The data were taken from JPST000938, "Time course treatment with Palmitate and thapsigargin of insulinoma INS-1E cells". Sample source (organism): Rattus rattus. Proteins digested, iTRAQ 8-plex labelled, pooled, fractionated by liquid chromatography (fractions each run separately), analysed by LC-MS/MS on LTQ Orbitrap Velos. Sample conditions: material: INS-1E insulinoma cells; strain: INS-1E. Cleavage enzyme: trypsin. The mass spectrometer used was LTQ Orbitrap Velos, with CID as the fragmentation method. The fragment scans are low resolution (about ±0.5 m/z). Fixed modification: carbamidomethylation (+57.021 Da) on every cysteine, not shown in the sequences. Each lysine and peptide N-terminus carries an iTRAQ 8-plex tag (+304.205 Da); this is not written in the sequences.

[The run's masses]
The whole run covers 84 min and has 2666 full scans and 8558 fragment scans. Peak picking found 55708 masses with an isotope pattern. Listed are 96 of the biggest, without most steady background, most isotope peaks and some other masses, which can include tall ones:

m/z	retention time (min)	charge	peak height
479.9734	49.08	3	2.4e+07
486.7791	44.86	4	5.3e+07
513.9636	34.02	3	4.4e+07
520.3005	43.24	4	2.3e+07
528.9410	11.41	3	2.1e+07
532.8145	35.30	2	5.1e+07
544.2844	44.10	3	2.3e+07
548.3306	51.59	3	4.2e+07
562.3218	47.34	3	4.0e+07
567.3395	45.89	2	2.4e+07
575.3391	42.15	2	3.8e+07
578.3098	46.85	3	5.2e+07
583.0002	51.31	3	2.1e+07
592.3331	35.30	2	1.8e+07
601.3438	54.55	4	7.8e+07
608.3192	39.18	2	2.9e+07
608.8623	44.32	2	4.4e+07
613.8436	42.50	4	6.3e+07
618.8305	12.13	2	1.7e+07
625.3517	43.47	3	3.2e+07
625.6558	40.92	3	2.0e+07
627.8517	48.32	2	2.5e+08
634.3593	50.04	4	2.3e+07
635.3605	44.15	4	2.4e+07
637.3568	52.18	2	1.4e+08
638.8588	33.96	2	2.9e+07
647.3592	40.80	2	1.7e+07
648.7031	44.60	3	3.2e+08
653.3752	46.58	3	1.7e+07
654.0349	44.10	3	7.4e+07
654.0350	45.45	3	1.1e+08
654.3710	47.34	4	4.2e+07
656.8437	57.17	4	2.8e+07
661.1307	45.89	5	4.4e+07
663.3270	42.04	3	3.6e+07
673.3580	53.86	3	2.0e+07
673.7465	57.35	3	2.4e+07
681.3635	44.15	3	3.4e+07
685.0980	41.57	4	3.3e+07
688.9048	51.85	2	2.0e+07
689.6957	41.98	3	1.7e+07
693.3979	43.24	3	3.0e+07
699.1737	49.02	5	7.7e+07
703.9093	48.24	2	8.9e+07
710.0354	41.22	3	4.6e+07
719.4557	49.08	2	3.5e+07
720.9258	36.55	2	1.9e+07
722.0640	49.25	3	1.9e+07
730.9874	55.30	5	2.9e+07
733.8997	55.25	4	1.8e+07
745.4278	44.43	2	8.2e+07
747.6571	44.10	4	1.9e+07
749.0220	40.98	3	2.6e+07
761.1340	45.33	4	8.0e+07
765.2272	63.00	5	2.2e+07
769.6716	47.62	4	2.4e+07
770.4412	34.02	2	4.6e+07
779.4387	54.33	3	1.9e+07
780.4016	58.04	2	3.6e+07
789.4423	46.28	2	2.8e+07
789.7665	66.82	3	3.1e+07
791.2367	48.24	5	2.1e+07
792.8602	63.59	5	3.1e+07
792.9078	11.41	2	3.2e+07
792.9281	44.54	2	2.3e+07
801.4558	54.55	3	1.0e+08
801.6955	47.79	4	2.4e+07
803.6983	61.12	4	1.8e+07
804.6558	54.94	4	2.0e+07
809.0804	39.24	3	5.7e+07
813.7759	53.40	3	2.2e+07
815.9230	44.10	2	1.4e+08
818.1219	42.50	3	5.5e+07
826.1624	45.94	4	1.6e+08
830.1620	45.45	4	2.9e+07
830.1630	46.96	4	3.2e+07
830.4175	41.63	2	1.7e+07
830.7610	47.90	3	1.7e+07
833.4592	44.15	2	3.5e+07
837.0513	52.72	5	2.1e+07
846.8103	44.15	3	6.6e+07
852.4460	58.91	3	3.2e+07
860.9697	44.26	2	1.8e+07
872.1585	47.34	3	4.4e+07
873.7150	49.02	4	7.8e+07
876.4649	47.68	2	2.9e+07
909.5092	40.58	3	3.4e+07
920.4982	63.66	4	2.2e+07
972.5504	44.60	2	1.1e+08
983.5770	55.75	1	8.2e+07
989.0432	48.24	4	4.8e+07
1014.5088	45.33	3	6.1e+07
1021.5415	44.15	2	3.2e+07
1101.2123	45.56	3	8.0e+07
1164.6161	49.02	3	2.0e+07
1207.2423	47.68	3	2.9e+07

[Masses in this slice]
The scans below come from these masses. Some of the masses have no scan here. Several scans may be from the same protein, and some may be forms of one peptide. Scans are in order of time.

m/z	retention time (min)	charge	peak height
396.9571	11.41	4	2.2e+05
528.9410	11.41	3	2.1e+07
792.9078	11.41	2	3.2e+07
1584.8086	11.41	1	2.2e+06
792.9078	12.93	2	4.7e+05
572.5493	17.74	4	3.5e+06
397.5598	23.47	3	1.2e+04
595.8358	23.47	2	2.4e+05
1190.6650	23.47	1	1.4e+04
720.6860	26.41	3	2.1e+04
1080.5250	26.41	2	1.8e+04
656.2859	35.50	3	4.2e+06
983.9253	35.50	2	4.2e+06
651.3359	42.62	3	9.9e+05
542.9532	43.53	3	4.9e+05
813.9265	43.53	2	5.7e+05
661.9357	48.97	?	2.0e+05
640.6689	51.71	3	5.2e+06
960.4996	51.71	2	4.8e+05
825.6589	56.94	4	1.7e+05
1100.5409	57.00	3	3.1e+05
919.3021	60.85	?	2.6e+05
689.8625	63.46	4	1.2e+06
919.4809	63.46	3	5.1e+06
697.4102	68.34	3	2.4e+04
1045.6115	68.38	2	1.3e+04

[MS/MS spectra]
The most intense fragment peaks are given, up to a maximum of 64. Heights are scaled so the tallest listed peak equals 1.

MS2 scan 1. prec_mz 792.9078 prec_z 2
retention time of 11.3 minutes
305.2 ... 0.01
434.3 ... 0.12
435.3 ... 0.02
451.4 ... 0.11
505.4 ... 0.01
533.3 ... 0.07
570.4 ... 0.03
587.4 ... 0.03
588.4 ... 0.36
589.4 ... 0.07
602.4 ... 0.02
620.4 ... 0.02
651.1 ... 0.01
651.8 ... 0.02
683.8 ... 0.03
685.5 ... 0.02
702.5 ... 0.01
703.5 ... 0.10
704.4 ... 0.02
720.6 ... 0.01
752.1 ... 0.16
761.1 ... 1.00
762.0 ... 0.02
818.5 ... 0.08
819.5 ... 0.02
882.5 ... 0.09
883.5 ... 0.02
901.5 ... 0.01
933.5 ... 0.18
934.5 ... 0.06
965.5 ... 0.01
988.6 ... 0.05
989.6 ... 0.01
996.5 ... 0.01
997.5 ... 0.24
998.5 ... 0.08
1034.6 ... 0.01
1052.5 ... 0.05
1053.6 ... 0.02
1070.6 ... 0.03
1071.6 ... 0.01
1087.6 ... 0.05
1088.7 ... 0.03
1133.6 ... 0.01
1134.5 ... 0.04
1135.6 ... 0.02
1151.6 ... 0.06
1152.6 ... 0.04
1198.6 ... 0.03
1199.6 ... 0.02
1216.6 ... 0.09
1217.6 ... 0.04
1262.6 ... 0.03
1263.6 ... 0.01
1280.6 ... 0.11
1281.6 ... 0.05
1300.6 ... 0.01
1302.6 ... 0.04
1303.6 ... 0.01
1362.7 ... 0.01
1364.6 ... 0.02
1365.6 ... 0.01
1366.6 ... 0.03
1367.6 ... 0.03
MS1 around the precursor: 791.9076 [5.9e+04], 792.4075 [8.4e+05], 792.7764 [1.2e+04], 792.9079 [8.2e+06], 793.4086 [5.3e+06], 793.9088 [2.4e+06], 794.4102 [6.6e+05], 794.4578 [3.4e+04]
First choice: EVSM[+15.9949]DDHK
Certainty: 0.99
Source protein: Sodium/potassium-transporting ATPase subunit alpha-1 (Atp1a1, P06685, Rattus norvegicus)
Fragment annotation: {"b1": 434.3, "b1 13C": 435.3, "y1": 451.4, "a2": 505.4, "b2": 533.3, "y2-H2O": 570.4, "y2": 588.4, "y2 13C": 589.4, "b3-H2O": 602.4, "b3": 620.4, "y3": 703.5, "y3 13C": 704.4, "y4": 818.5, "y4 13C": 819.5, "b5": 882.5, "b5 13C": 883.5, "b6": 997.5, "b6 13C": 998.5, "y6": 1052.5, "y6 13C": 1053.6, "b7": 1134.5, "b7 13C": 1135.6, "y7": 1151.6, "y7 13C": 1152.6}

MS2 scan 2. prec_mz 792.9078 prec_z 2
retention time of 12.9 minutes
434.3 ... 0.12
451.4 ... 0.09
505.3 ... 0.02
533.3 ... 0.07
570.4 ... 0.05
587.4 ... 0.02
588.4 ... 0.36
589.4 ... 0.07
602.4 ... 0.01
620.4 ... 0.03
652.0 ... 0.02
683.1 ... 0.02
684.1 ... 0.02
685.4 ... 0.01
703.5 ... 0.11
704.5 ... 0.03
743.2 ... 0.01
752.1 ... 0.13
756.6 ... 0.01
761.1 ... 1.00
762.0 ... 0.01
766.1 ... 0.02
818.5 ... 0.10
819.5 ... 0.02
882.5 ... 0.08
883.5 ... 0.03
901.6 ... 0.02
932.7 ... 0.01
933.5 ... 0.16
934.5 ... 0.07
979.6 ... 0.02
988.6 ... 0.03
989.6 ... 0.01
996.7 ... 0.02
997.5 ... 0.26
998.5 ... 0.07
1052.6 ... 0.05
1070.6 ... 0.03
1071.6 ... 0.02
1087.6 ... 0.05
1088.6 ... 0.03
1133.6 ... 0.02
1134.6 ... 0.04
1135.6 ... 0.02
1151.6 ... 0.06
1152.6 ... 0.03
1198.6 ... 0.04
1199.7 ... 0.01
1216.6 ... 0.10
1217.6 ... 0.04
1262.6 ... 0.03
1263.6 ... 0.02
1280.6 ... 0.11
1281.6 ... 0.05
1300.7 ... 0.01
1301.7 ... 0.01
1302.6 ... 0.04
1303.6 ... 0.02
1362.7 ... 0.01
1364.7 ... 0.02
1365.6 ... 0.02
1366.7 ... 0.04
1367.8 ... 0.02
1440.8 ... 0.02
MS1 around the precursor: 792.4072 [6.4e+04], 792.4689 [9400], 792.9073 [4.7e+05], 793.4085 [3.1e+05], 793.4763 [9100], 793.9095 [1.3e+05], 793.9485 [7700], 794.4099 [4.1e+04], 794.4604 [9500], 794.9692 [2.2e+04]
The same precursor as scan 1, but 2 min later. The peaks in common include scan 1's b5, b6, y1, y2, y3, y4, y6 and y7.
First choice: EVSM[+15.9949]DDHK
Certainty: 0.99
Source protein: Sodium/potassium-transporting ATPase subunit alpha-1 (Atp1a1, P06685, Rattus norvegicus)
Fragment annotation: {"b1": 434.3, "y1": 451.4, "b2": 533.3, "y2-H2O": 570.4, "y2": 588.4, "y2 13C": 589.4, "b3": 620.4, "y3": 703.5, "y3 13C": 704.5, "y4": 818.5, "y4 13C": 819.5, "b5": 882.5, "b5 13C": 883.5, "b6": 997.5, "b6 13C": 998.5, "y6": 1052.6, "y7": 1151.6, "y7 13C": 1152.6}

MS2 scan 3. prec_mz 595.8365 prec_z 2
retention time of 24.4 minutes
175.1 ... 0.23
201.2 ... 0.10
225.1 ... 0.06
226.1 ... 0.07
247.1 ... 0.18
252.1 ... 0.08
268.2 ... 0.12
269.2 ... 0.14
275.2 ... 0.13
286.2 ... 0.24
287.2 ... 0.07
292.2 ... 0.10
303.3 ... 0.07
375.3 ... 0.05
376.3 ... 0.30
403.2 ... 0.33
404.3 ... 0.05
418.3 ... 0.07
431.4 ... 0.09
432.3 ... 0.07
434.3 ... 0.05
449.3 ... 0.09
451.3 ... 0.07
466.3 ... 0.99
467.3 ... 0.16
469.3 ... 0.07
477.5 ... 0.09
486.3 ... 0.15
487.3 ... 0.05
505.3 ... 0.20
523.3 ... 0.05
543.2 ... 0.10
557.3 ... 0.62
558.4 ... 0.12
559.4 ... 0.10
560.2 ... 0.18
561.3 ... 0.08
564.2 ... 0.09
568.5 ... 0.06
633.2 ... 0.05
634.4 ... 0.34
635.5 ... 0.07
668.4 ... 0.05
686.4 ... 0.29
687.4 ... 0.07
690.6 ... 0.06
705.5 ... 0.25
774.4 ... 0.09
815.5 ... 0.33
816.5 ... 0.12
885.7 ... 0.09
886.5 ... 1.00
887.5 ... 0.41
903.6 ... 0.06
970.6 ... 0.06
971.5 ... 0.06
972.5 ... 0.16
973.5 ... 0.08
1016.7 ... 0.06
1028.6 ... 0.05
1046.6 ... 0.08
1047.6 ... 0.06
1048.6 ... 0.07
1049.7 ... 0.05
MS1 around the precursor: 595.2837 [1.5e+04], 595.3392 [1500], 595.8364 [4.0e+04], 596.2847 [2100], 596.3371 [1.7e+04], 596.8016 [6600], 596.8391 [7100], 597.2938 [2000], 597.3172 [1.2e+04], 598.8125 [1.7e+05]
First choice: AEEAPTLR
Certainty: 0.99
Source protein: Protein disulfide-isomerase A2 (Pdia2, A0A8I6A0T0, Rattus norvegicus)
Fragment annotation: {"y1": 175.1, "b1": 376.3, "y4-NH3": 469.3, "y4": 486.3, "b2": 505.3, "y5": 557.3, "y5 13C": 558.4, "b3": 634.4, "b3 13C": 635.5, "y6-H2O": 668.4, "y6": 686.4, "b4": 705.5, "a5": 774.4, "y7": 815.5, "y7 13C": 816.5, "b6": 903.6, "b7": 1016.7}

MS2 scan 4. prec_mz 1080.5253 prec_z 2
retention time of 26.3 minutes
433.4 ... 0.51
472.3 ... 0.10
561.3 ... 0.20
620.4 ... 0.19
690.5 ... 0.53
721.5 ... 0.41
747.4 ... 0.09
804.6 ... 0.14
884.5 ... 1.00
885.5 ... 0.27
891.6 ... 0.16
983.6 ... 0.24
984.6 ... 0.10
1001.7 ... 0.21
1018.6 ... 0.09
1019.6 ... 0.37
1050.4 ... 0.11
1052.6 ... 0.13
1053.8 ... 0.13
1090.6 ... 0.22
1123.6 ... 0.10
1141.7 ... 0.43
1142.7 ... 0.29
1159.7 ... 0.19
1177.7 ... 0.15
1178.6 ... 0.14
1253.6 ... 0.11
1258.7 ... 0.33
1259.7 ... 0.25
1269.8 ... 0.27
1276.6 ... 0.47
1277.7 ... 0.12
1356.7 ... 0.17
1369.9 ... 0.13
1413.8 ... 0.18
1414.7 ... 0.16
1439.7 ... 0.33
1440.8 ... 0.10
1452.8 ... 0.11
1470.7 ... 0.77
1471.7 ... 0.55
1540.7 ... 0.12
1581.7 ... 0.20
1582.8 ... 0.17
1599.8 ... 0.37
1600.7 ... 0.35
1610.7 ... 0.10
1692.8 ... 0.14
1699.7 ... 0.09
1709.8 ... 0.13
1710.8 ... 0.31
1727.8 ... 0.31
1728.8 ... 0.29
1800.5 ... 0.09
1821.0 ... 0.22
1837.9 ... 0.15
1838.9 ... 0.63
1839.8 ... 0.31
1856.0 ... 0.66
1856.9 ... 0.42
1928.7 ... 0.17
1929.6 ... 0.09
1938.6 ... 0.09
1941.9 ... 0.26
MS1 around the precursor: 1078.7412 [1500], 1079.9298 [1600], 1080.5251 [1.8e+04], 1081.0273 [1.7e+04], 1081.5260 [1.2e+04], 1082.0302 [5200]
First choice: QQEGGSQASVYTSATEGR
Certainty: 0.99
Source protein: Activating molecule in BECN1-regulated autophagy protein 1 (Ambra1, F1LNQ2, Rattus norvegicus)
Fragment annotation: {"b1": 433.4, "b2": 561.3, "y6": 620.4, "b3": 690.5, "y7": 721.5, "b4": 747.4, "b5": 804.6, "y8": 884.5, "y8 13C": 885.5, "b6": 891.6, "y9": 983.6, "y9 13C": 984.6, "b7-H2O": 1001.7, "b7": 1019.6, "y10-H2O": 1052.6, "b8": 1090.6, "y11-H2O": 1123.6, "y11": 1141.7, "y11 13C": 1142.7, "b9-H2O": 1159.7, "b9": 1177.7, "b10-H2O": 1258.7, "y12": 1269.8, "b10": 1276.6, "b10 13C": 1277.7, "y13": 1356.7, "y14": 1413.8, "y14 13C": 1414.7, "b11": 1439.7, "b11 13C": 1440.8, "y15-H2O": 1452.8, "y15": 1470.7, "y15 13C": 1471.7, "b12": 1540.7, "y16-H2O": 1581.7, "y16-H2O 13C": 1582.8, "y16": 1599.8, "y16 13C": 1600.7, "b13-NH3": 1610.7, "y17-H2O": 1709.8, "y17": 1727.8, "y17 13C": 1728.8}

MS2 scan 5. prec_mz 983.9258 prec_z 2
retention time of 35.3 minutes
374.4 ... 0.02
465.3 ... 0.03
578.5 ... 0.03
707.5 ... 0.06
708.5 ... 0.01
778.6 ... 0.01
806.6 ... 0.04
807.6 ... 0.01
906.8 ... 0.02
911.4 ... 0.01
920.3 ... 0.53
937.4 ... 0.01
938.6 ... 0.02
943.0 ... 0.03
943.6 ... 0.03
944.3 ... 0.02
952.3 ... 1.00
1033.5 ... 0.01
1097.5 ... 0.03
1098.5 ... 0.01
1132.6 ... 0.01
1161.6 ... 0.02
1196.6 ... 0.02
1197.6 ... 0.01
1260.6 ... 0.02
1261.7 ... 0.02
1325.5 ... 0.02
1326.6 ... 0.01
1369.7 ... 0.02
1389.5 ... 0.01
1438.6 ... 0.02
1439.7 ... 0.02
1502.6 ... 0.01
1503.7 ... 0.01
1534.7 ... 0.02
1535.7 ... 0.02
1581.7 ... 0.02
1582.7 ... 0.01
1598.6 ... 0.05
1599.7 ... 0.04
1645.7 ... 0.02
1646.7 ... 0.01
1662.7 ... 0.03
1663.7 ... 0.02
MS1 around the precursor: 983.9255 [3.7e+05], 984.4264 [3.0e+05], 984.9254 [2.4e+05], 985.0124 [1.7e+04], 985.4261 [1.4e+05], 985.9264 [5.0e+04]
First choice: CIEVCCGSVM[+15.9949]EM[+15.9949]R
Certainty: 0.90
Source protein: Sodium/potassium-transporting ATPase subunit alpha-1 (Atp1a1, P06685, Rattus norvegicus)
Fragment annotation: {"b1": 465.3, "b2": 578.5, "b3": 707.5, "b3 13C": 708.5, "b4": 806.6, "b4 13C": 807.6, "b9": 1369.7}

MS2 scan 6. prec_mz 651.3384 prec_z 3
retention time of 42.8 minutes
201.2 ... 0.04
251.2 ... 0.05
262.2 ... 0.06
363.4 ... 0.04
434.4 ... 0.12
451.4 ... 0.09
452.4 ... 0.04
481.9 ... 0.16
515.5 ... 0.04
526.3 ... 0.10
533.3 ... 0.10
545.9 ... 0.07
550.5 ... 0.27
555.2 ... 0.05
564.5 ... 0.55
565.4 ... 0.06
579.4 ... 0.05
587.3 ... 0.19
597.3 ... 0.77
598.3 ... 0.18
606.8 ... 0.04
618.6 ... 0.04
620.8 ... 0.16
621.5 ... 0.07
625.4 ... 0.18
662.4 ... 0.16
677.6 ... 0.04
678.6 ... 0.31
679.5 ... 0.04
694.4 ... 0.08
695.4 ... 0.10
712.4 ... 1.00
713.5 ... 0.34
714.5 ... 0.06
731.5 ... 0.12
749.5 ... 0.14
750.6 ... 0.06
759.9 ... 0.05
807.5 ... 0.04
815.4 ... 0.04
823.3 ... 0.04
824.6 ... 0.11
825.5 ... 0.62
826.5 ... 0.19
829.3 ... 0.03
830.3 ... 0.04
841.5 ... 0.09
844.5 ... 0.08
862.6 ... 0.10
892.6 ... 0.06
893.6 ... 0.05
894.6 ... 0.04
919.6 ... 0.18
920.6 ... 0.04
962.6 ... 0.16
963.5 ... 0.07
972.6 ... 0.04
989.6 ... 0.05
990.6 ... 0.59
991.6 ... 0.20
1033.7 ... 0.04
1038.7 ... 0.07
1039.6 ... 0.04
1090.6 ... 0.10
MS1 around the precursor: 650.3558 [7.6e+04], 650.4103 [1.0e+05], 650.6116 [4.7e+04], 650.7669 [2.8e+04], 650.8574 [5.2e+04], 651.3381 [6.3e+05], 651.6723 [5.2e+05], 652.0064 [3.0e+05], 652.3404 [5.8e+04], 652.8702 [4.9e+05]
First choice: EVESIGAHLN[+0.9840]AYSTR
Certainty: 0.98
Source protein: Cytochrome b-c1 complex subunit 1, mitochondrial (Uqcrc1, Q68FY0, Rattus norvegicus)
Fragment annotation: {"y3": 363.4, "b1": 434.4, "y8++": 481.9, "b2-H2O": 515.5, "y4": 526.3, "b2": 533.3, "y10++": 545.9, "b8++": 564.5, "y5-H2O": 579.4, "y5": 597.3, "y5 13C": 598.3, "b9++": 620.8, "b3": 662.4, "b10++": 678.6, "y6-H2O": 694.4, "y6-NH3": 695.4, "y6": 712.4, "y6 13C": 713.5, "b4-H2O": 731.5, "b4": 749.5, "b4 13C": 750.6, "y14++": 759.9, "y7": 825.5, "y7 13C": 826.5, "b5-H2O": 844.5, "b5": 862.6, "b6": 919.6, "b6 13C": 920.6, "y8": 962.6, "y8 13C": 963.5, "b7-H2O": 972.6, "b7": 990.6, "b7 13C": 991.6, "y9": 1033.7, "y10": 1090.6}

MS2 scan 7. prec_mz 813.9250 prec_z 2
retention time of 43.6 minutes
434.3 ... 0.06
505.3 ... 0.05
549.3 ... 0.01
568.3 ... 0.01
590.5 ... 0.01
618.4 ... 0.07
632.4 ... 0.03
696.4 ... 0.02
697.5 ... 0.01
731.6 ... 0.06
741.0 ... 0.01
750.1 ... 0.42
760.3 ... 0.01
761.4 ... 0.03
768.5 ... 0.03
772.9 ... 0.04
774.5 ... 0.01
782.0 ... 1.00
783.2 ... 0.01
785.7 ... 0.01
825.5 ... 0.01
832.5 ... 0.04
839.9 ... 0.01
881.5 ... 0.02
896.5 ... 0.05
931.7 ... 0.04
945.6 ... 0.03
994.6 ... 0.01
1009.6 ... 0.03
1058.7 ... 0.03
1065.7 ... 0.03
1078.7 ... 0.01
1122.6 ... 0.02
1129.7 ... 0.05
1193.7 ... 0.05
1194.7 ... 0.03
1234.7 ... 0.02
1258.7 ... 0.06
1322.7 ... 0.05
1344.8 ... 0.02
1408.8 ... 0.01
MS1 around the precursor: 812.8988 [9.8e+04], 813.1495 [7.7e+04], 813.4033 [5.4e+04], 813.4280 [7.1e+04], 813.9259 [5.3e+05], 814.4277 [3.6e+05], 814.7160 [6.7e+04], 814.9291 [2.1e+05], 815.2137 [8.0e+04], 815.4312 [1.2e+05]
First choice: EALLAEM[+15.9949]GVAM[+15.9949]R
Certainty: 0.99
Source protein: Kinesin-like protein KIF1A (Kif1a, F1M4A4, Rattus norvegicus)
Fragment annotation: {"b1": 434.3, "a3": 590.5, "b3": 618.4, "b4": 731.6, "y8": 896.5, "b6": 931.7, "y9": 1009.6, "b7": 1078.7, "y10": 1122.6, "y11": 1193.7, "y11 13C": 1194.7}

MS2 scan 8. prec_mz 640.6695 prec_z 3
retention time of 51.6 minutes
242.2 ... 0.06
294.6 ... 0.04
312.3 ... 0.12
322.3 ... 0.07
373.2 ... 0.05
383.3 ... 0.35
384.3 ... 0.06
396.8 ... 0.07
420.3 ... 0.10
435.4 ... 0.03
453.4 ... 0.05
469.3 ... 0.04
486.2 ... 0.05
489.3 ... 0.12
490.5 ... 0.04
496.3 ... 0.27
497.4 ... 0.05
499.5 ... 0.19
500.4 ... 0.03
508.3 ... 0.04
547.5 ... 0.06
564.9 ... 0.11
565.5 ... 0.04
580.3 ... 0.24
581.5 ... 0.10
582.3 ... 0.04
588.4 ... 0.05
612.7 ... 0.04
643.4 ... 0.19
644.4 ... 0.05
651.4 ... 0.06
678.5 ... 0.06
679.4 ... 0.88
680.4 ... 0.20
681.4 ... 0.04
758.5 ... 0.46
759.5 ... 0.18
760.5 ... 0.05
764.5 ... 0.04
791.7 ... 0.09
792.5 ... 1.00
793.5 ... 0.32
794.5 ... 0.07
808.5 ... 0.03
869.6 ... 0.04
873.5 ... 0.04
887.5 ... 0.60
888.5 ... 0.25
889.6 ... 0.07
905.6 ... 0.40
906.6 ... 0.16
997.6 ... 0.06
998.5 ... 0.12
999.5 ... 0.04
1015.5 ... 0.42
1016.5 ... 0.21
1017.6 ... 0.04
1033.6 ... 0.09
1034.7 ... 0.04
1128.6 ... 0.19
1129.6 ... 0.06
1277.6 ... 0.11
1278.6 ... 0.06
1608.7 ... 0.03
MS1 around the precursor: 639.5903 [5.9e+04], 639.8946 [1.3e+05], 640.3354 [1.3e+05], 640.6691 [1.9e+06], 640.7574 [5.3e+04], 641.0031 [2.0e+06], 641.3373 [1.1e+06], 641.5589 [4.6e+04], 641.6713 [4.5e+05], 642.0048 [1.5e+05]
First choice: DCVLLQEDFLAHR
Certainty: 0.99
Source protein: RIKEN cDNA 2510039O18 gene like (2510039O18Rikl, A0A8I5ZM35, Rattus norvegicus)
Fragment annotation: {"y2": 312.3, "y5++": 322.3, "y3": 383.3, "y3 13C": 384.3, "b1": 420.3, "y7-H2O++": 435.4, "y4": 496.3, "y4 13C": 497.4, "y8-H2O++": 499.5, "y9++": 564.9, "b2": 580.3, "y5": 643.4, "y5 13C": 644.4, "a3": 651.4, "b3": 679.4, "b3 13C": 680.4, "y6": 758.5, "y6 13C": 759.5, "a4": 764.5, "b4": 792.5, "b4 13C": 793.5, "y7-H2O": 869.6, "b12++": 873.5, "y7": 887.5, "y7 13C": 888.5, "b5": 905.6, "b5 13C": 906.6, "y8-H2O": 997.6, "y8-NH3": 998.5, "y8-NH3 13C": 999.5, "y8": 1015.5, "y8 13C": 1016.5, "b6": 1033.6, "b6 13C": 1034.7, "y9": 1128.6, "y9 13C": 1129.6, "b8": 1277.6, "b8 13C": 1278.6, "b11": 1608.7}

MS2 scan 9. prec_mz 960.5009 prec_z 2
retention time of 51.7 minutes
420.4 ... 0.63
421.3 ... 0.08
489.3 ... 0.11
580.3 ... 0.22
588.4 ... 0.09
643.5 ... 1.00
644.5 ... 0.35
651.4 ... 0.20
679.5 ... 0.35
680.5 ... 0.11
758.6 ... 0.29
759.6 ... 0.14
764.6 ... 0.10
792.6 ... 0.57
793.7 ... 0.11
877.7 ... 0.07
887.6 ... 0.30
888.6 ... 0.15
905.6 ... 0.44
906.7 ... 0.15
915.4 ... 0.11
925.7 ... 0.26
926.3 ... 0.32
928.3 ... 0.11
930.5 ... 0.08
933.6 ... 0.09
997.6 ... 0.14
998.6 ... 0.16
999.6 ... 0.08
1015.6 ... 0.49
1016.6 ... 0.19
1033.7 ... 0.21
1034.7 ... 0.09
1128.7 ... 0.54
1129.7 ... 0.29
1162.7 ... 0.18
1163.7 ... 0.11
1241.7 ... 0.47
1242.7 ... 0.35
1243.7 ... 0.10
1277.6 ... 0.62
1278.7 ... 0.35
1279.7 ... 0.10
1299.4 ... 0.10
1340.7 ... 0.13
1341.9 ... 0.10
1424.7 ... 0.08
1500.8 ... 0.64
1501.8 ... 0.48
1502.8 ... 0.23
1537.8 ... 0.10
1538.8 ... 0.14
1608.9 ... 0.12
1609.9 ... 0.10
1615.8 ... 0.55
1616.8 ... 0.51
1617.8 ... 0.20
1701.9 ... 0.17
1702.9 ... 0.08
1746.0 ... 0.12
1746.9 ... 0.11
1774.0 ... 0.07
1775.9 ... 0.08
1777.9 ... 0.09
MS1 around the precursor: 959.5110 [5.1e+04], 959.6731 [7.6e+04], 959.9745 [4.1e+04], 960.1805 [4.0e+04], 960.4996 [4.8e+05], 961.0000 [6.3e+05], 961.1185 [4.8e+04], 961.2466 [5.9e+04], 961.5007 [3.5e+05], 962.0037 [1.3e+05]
Same neutral mass as scan 8, in a different charge state and at about the same time. The peaks in common include that scan's b4, b5, b6, b11, y5, y6, y8 and y9.
First choice: DCVLLQEDFLAHR
Certainty: 0.99
Source protein: RIKEN cDNA 2510039O18 gene like (2510039O18Rikl, A0A8I5ZM35, Rattus norvegicus)
Fragment annotation: {"b1": 420.4, "b1 13C": 421.3, "b2": 580.3, "y5": 643.5, "y5 13C": 644.5, "a3": 651.4, "b3": 679.5, "b3 13C": 680.5, "y6": 758.6, "y6 13C": 759.6, "a4": 764.6, "b4": 792.6, "b4 13C": 793.7, "a5": 877.7, "y7 or b5-H2O": 887.6, "b5": 905.6, "b5 13C": 906.7, "y8-H2O": 997.6, "y8-NH3": 998.6, "y8-NH3 13C": 999.6, "y8": 1015.6, "y8 13C": 1016.6, "b6": 1033.7, "b6 13C": 1034.7, "y9": 1128.7, "y9 13C": 1129.7, "b7": 1162.7, "b7 13C": 1163.7, "y10": 1241.7, "y10 13C": 1242.7, "y11": 1340.7, "y11 13C": 1341.9, "b9": 1424.7, "y12": 1500.8, "y12 13C": 1501.8, "b10": 1537.8, "b11": 1608.9, "b11 13C": 1609.9, "b12": 1746.0, "b12 13C": 1746.9}

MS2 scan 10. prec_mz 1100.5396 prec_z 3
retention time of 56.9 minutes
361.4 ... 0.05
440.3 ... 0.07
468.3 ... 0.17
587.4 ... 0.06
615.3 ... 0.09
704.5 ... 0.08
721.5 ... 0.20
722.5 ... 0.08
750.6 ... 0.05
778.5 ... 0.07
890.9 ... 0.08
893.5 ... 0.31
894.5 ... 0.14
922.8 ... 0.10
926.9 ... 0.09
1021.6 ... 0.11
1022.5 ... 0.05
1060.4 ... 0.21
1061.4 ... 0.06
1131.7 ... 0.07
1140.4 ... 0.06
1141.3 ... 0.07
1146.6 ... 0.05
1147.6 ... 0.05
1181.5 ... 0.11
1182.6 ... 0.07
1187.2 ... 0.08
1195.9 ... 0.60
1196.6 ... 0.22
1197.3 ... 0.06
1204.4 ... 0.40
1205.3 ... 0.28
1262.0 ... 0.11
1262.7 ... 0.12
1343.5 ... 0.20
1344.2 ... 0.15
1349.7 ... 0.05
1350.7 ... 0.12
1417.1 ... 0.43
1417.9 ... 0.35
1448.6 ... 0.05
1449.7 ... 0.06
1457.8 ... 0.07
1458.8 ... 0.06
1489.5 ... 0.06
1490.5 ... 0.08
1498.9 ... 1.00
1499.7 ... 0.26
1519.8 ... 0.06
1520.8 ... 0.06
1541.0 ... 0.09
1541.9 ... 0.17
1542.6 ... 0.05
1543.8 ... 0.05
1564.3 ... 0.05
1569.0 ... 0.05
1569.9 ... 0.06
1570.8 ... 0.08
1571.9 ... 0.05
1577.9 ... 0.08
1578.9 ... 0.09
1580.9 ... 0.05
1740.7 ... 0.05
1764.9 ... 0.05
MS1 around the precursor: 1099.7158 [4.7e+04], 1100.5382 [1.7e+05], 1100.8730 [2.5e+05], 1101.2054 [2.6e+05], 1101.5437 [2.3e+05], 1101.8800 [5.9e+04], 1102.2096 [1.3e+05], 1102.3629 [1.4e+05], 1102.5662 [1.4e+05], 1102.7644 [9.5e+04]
First choice: YFYDQCPAVAGYGPIEQLSDYNRIR
Certainty: 0.90
Source protein: Cytochrome b-c1 complex subunit 1, mitochondrial (Uqcrc1, Q68FY0, Rattus norvegicus)
Fragment annotation: {"y5++": 361.4, "a1": 440.3, "b1": 468.3, "a2": 587.4, "b2": 615.3, "y5": 721.5, "y5 13C": 722.5, "b3": 778.5, "y15++": 890.9, "b4": 893.5, "b4 13C": 894.5, "y16++": 926.9, "b5": 1021.6, "b5 13C": 1022.5, "y19++": 1060.4, "y9-H2O": 1146.6, "b6": 1181.5, "b6 13C": 1182.6, "y21++": 1204.4, "y22++": 1262.0, "y23++": 1343.5, "b8": 1349.7, "y24++": 1417.1, "b9": 1448.6, "b10": 1519.8, "b10 13C": 1520.8, "y13-NH3": 1543.8}

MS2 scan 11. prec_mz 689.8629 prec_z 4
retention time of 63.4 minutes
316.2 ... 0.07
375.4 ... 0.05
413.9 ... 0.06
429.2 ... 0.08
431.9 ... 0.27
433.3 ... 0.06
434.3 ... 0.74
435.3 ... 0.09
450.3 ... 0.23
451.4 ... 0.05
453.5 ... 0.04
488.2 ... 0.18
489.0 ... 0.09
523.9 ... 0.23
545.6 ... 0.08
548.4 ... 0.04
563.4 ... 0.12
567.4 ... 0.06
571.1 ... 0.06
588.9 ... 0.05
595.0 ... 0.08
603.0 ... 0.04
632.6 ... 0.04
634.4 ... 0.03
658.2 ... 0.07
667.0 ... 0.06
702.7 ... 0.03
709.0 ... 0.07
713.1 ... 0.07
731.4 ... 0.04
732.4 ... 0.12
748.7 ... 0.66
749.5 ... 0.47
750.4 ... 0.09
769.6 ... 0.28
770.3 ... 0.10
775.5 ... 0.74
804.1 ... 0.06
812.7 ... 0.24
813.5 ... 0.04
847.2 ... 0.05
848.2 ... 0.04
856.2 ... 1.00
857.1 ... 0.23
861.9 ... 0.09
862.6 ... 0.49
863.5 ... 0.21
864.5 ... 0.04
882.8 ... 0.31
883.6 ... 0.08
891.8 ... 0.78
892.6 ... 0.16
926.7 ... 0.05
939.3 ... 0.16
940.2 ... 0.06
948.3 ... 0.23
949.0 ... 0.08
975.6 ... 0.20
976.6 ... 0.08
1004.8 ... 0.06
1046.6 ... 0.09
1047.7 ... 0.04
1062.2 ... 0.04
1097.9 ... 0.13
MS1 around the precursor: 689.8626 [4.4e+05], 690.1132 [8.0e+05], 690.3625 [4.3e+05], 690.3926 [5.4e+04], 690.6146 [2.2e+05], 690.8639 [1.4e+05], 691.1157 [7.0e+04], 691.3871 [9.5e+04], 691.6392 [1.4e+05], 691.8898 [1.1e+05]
First choice: EPW[+31.9898]LLASQYQDAIRDALFQR
Certainty: 0.85
Source protein: Glucosidase II alpha subunit (Ganab, D3ZAN3, Rattus norvegicus)
Fragment annotation: {"b4++": 431.9, "y3-NH3": 433.3, "b1": 434.3, "b1 13C": 435.3, "y3": 450.3, "y3 13C": 451.4, "y7++": 453.5, "b6++": 523.9, "y4": 563.4, "y10++": 603.0, "y5": 634.4, "y11++": 667.0, "y6-NH3 or b3-NH3": 732.4, "y12++": 748.7, "y6 or b3": 749.5, "y19+++": 775.5, "y13++": 812.7, "y14++": 856.2, "b4": 862.6, "b4 13C": 863.5, "y15++": 891.8, "b13++": 926.7, "y16-H2O++": 939.3, "y16++": 948.3, "b5": 975.6, "b5 13C": 976.6, "b6": 1046.6, "b6 13C": 1047.7, "b15++": 1062.2, "b16++": 1097.9}

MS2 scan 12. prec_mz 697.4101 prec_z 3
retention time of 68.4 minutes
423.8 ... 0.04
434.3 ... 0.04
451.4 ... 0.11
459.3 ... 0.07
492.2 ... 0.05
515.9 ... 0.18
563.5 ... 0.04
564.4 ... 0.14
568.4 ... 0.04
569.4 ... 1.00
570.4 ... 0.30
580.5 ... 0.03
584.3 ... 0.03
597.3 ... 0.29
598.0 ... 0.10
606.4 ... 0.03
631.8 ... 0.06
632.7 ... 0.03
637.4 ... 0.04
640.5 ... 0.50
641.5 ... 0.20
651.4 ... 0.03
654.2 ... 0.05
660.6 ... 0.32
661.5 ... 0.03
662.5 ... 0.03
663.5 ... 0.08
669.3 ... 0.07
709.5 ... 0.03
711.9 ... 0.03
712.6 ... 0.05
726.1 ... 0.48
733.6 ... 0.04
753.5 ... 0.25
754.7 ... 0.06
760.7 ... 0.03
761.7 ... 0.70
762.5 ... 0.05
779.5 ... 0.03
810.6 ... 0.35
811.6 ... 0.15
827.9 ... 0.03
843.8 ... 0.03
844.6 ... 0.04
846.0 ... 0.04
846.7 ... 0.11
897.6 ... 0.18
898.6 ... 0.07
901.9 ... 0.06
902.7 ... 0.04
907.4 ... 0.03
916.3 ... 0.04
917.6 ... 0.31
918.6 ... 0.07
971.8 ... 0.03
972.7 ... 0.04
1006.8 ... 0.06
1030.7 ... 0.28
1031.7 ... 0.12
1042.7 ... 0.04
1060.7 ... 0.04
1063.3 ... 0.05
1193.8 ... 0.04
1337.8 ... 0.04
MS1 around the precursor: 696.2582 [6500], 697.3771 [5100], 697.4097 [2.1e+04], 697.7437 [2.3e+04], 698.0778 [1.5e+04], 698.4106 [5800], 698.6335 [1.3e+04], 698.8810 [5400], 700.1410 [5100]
First choice: EEGILALYSGIAPALLR
Certainty: 0.99
Source protein: Solute carrier family 25 member 14 (Slc25a14, A0A8I6A296, Rattus norvegicus)
Fragment annotation: {"b1": 434.3, "b7++": 515.9, "b2": 563.5, "y5": 569.4, "y5 13C": 570.4, "b8++": 597.3, "y6": 640.5, "y6 13C": 641.5, "b10-H2O++": 660.6, "b11++": 726.1, "b4": 733.6, "y7": 753.5, "y7 13C": 754.7, "b12++": 761.7, "y8": 810.6, "y8 13C": 811.6, "b5": 846.7, "y9": 897.6, "y9 13C": 898.6, "b6": 917.6, "b6 13C": 918.6, "b7": 1030.7, "b7 13C": 1031.7, "y10-H2O": 1042.7, "y10": 1060.7, "b8": 1193.8, "b10": 1337.8}

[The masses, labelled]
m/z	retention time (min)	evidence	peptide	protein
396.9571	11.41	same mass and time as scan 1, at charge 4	EVSM[+15.9949]DDHK	Atp1a1
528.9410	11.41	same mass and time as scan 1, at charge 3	EVSM[+15.9949]DDHK	Atp1a1
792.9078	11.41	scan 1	EVSM[+15.9949]DDHK	Atp1a1
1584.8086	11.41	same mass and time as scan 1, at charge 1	EVSM[+15.9949]DDHK	Atp1a1
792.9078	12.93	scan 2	EVSM[+15.9949]DDHK	Atp1a1
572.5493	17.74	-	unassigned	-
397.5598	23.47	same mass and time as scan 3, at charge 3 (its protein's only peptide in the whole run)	AEEAPTLR	Pdia2 (rests on one peptide)
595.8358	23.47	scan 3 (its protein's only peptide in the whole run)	AEEAPTLR	Pdia2 (rests on one peptide)
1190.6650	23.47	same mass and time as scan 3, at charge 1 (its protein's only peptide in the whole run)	AEEAPTLR	Pdia2 (rests on one peptide)
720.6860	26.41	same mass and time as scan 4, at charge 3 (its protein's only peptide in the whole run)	QQEGGSQASVYTSATEGR	Ambra1 (rests on one peptide)
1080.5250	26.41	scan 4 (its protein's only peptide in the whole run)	QQEGGSQASVYTSATEGR	Ambra1 (rests on one peptide)
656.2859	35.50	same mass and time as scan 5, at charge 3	CIEVCCGSVM[+15.9949]EM[+15.9949]R	Atp1a1
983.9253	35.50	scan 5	CIEVCCGSVM[+15.9949]EM[+15.9949]R	Atp1a1
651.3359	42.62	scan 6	EVESIGAHLN[+0.9840]AYSTR	Uqcrc1
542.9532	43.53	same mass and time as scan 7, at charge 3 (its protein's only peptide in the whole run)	EALLAEM[+15.9949]GVAM[+15.9949]R	Kif1a (rests on one peptide)
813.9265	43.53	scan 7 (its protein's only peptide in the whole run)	EALLAEM[+15.9949]GVAM[+15.9949]R	Kif1a (rests on one peptide)
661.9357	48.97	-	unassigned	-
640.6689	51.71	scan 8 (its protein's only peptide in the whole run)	DCVLLQEDFLAHR	RIKEN cDNA 2510039O18 gene like (A0A8I5ZM35) (rests on one peptide)
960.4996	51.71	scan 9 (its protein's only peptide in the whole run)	DCVLLQEDFLAHR	RIKEN cDNA 2510039O18 gene like (A0A8I5ZM35) (rests on one peptide)
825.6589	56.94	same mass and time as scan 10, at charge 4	YFYDQCPAVAGYGPIEQLSDYNRIR	Uqcrc1
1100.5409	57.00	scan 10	YFYDQCPAVAGYGPIEQLSDYNRIR	Uqcrc1
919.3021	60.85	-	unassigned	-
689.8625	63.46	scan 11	EPW[+31.9898]LLASQYQDAIRDALFQR	Ganab
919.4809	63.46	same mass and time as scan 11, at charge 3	EPW[+31.9898]LLASQYQDAIRDALFQR	Ganab
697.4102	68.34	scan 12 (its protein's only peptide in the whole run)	EEGILALYSGIAPALLR	Slc25a14 (rests on one peptide)
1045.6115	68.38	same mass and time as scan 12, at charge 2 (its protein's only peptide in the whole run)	EEGILALYSGIAPALLR	Slc25a14 (rests on one peptide)

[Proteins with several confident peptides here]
- Scans 1, 2 and 5: 2 peptides of Sodium/potassium-transporting ATPase subunit alpha-1 (Atp1a1, P06685, Rattus norvegicus). These scans cover residues 38-45 and 459-471 of its 1023 residues.
- Scans 6 and 10: 2 peptides of Cytochrome b-c1 complex subunit 1, mitochondrial (Uqcrc1, Q68FY0, Rattus norvegicus). These scans cover residues 112-126 and 448-472 of its 480 residues.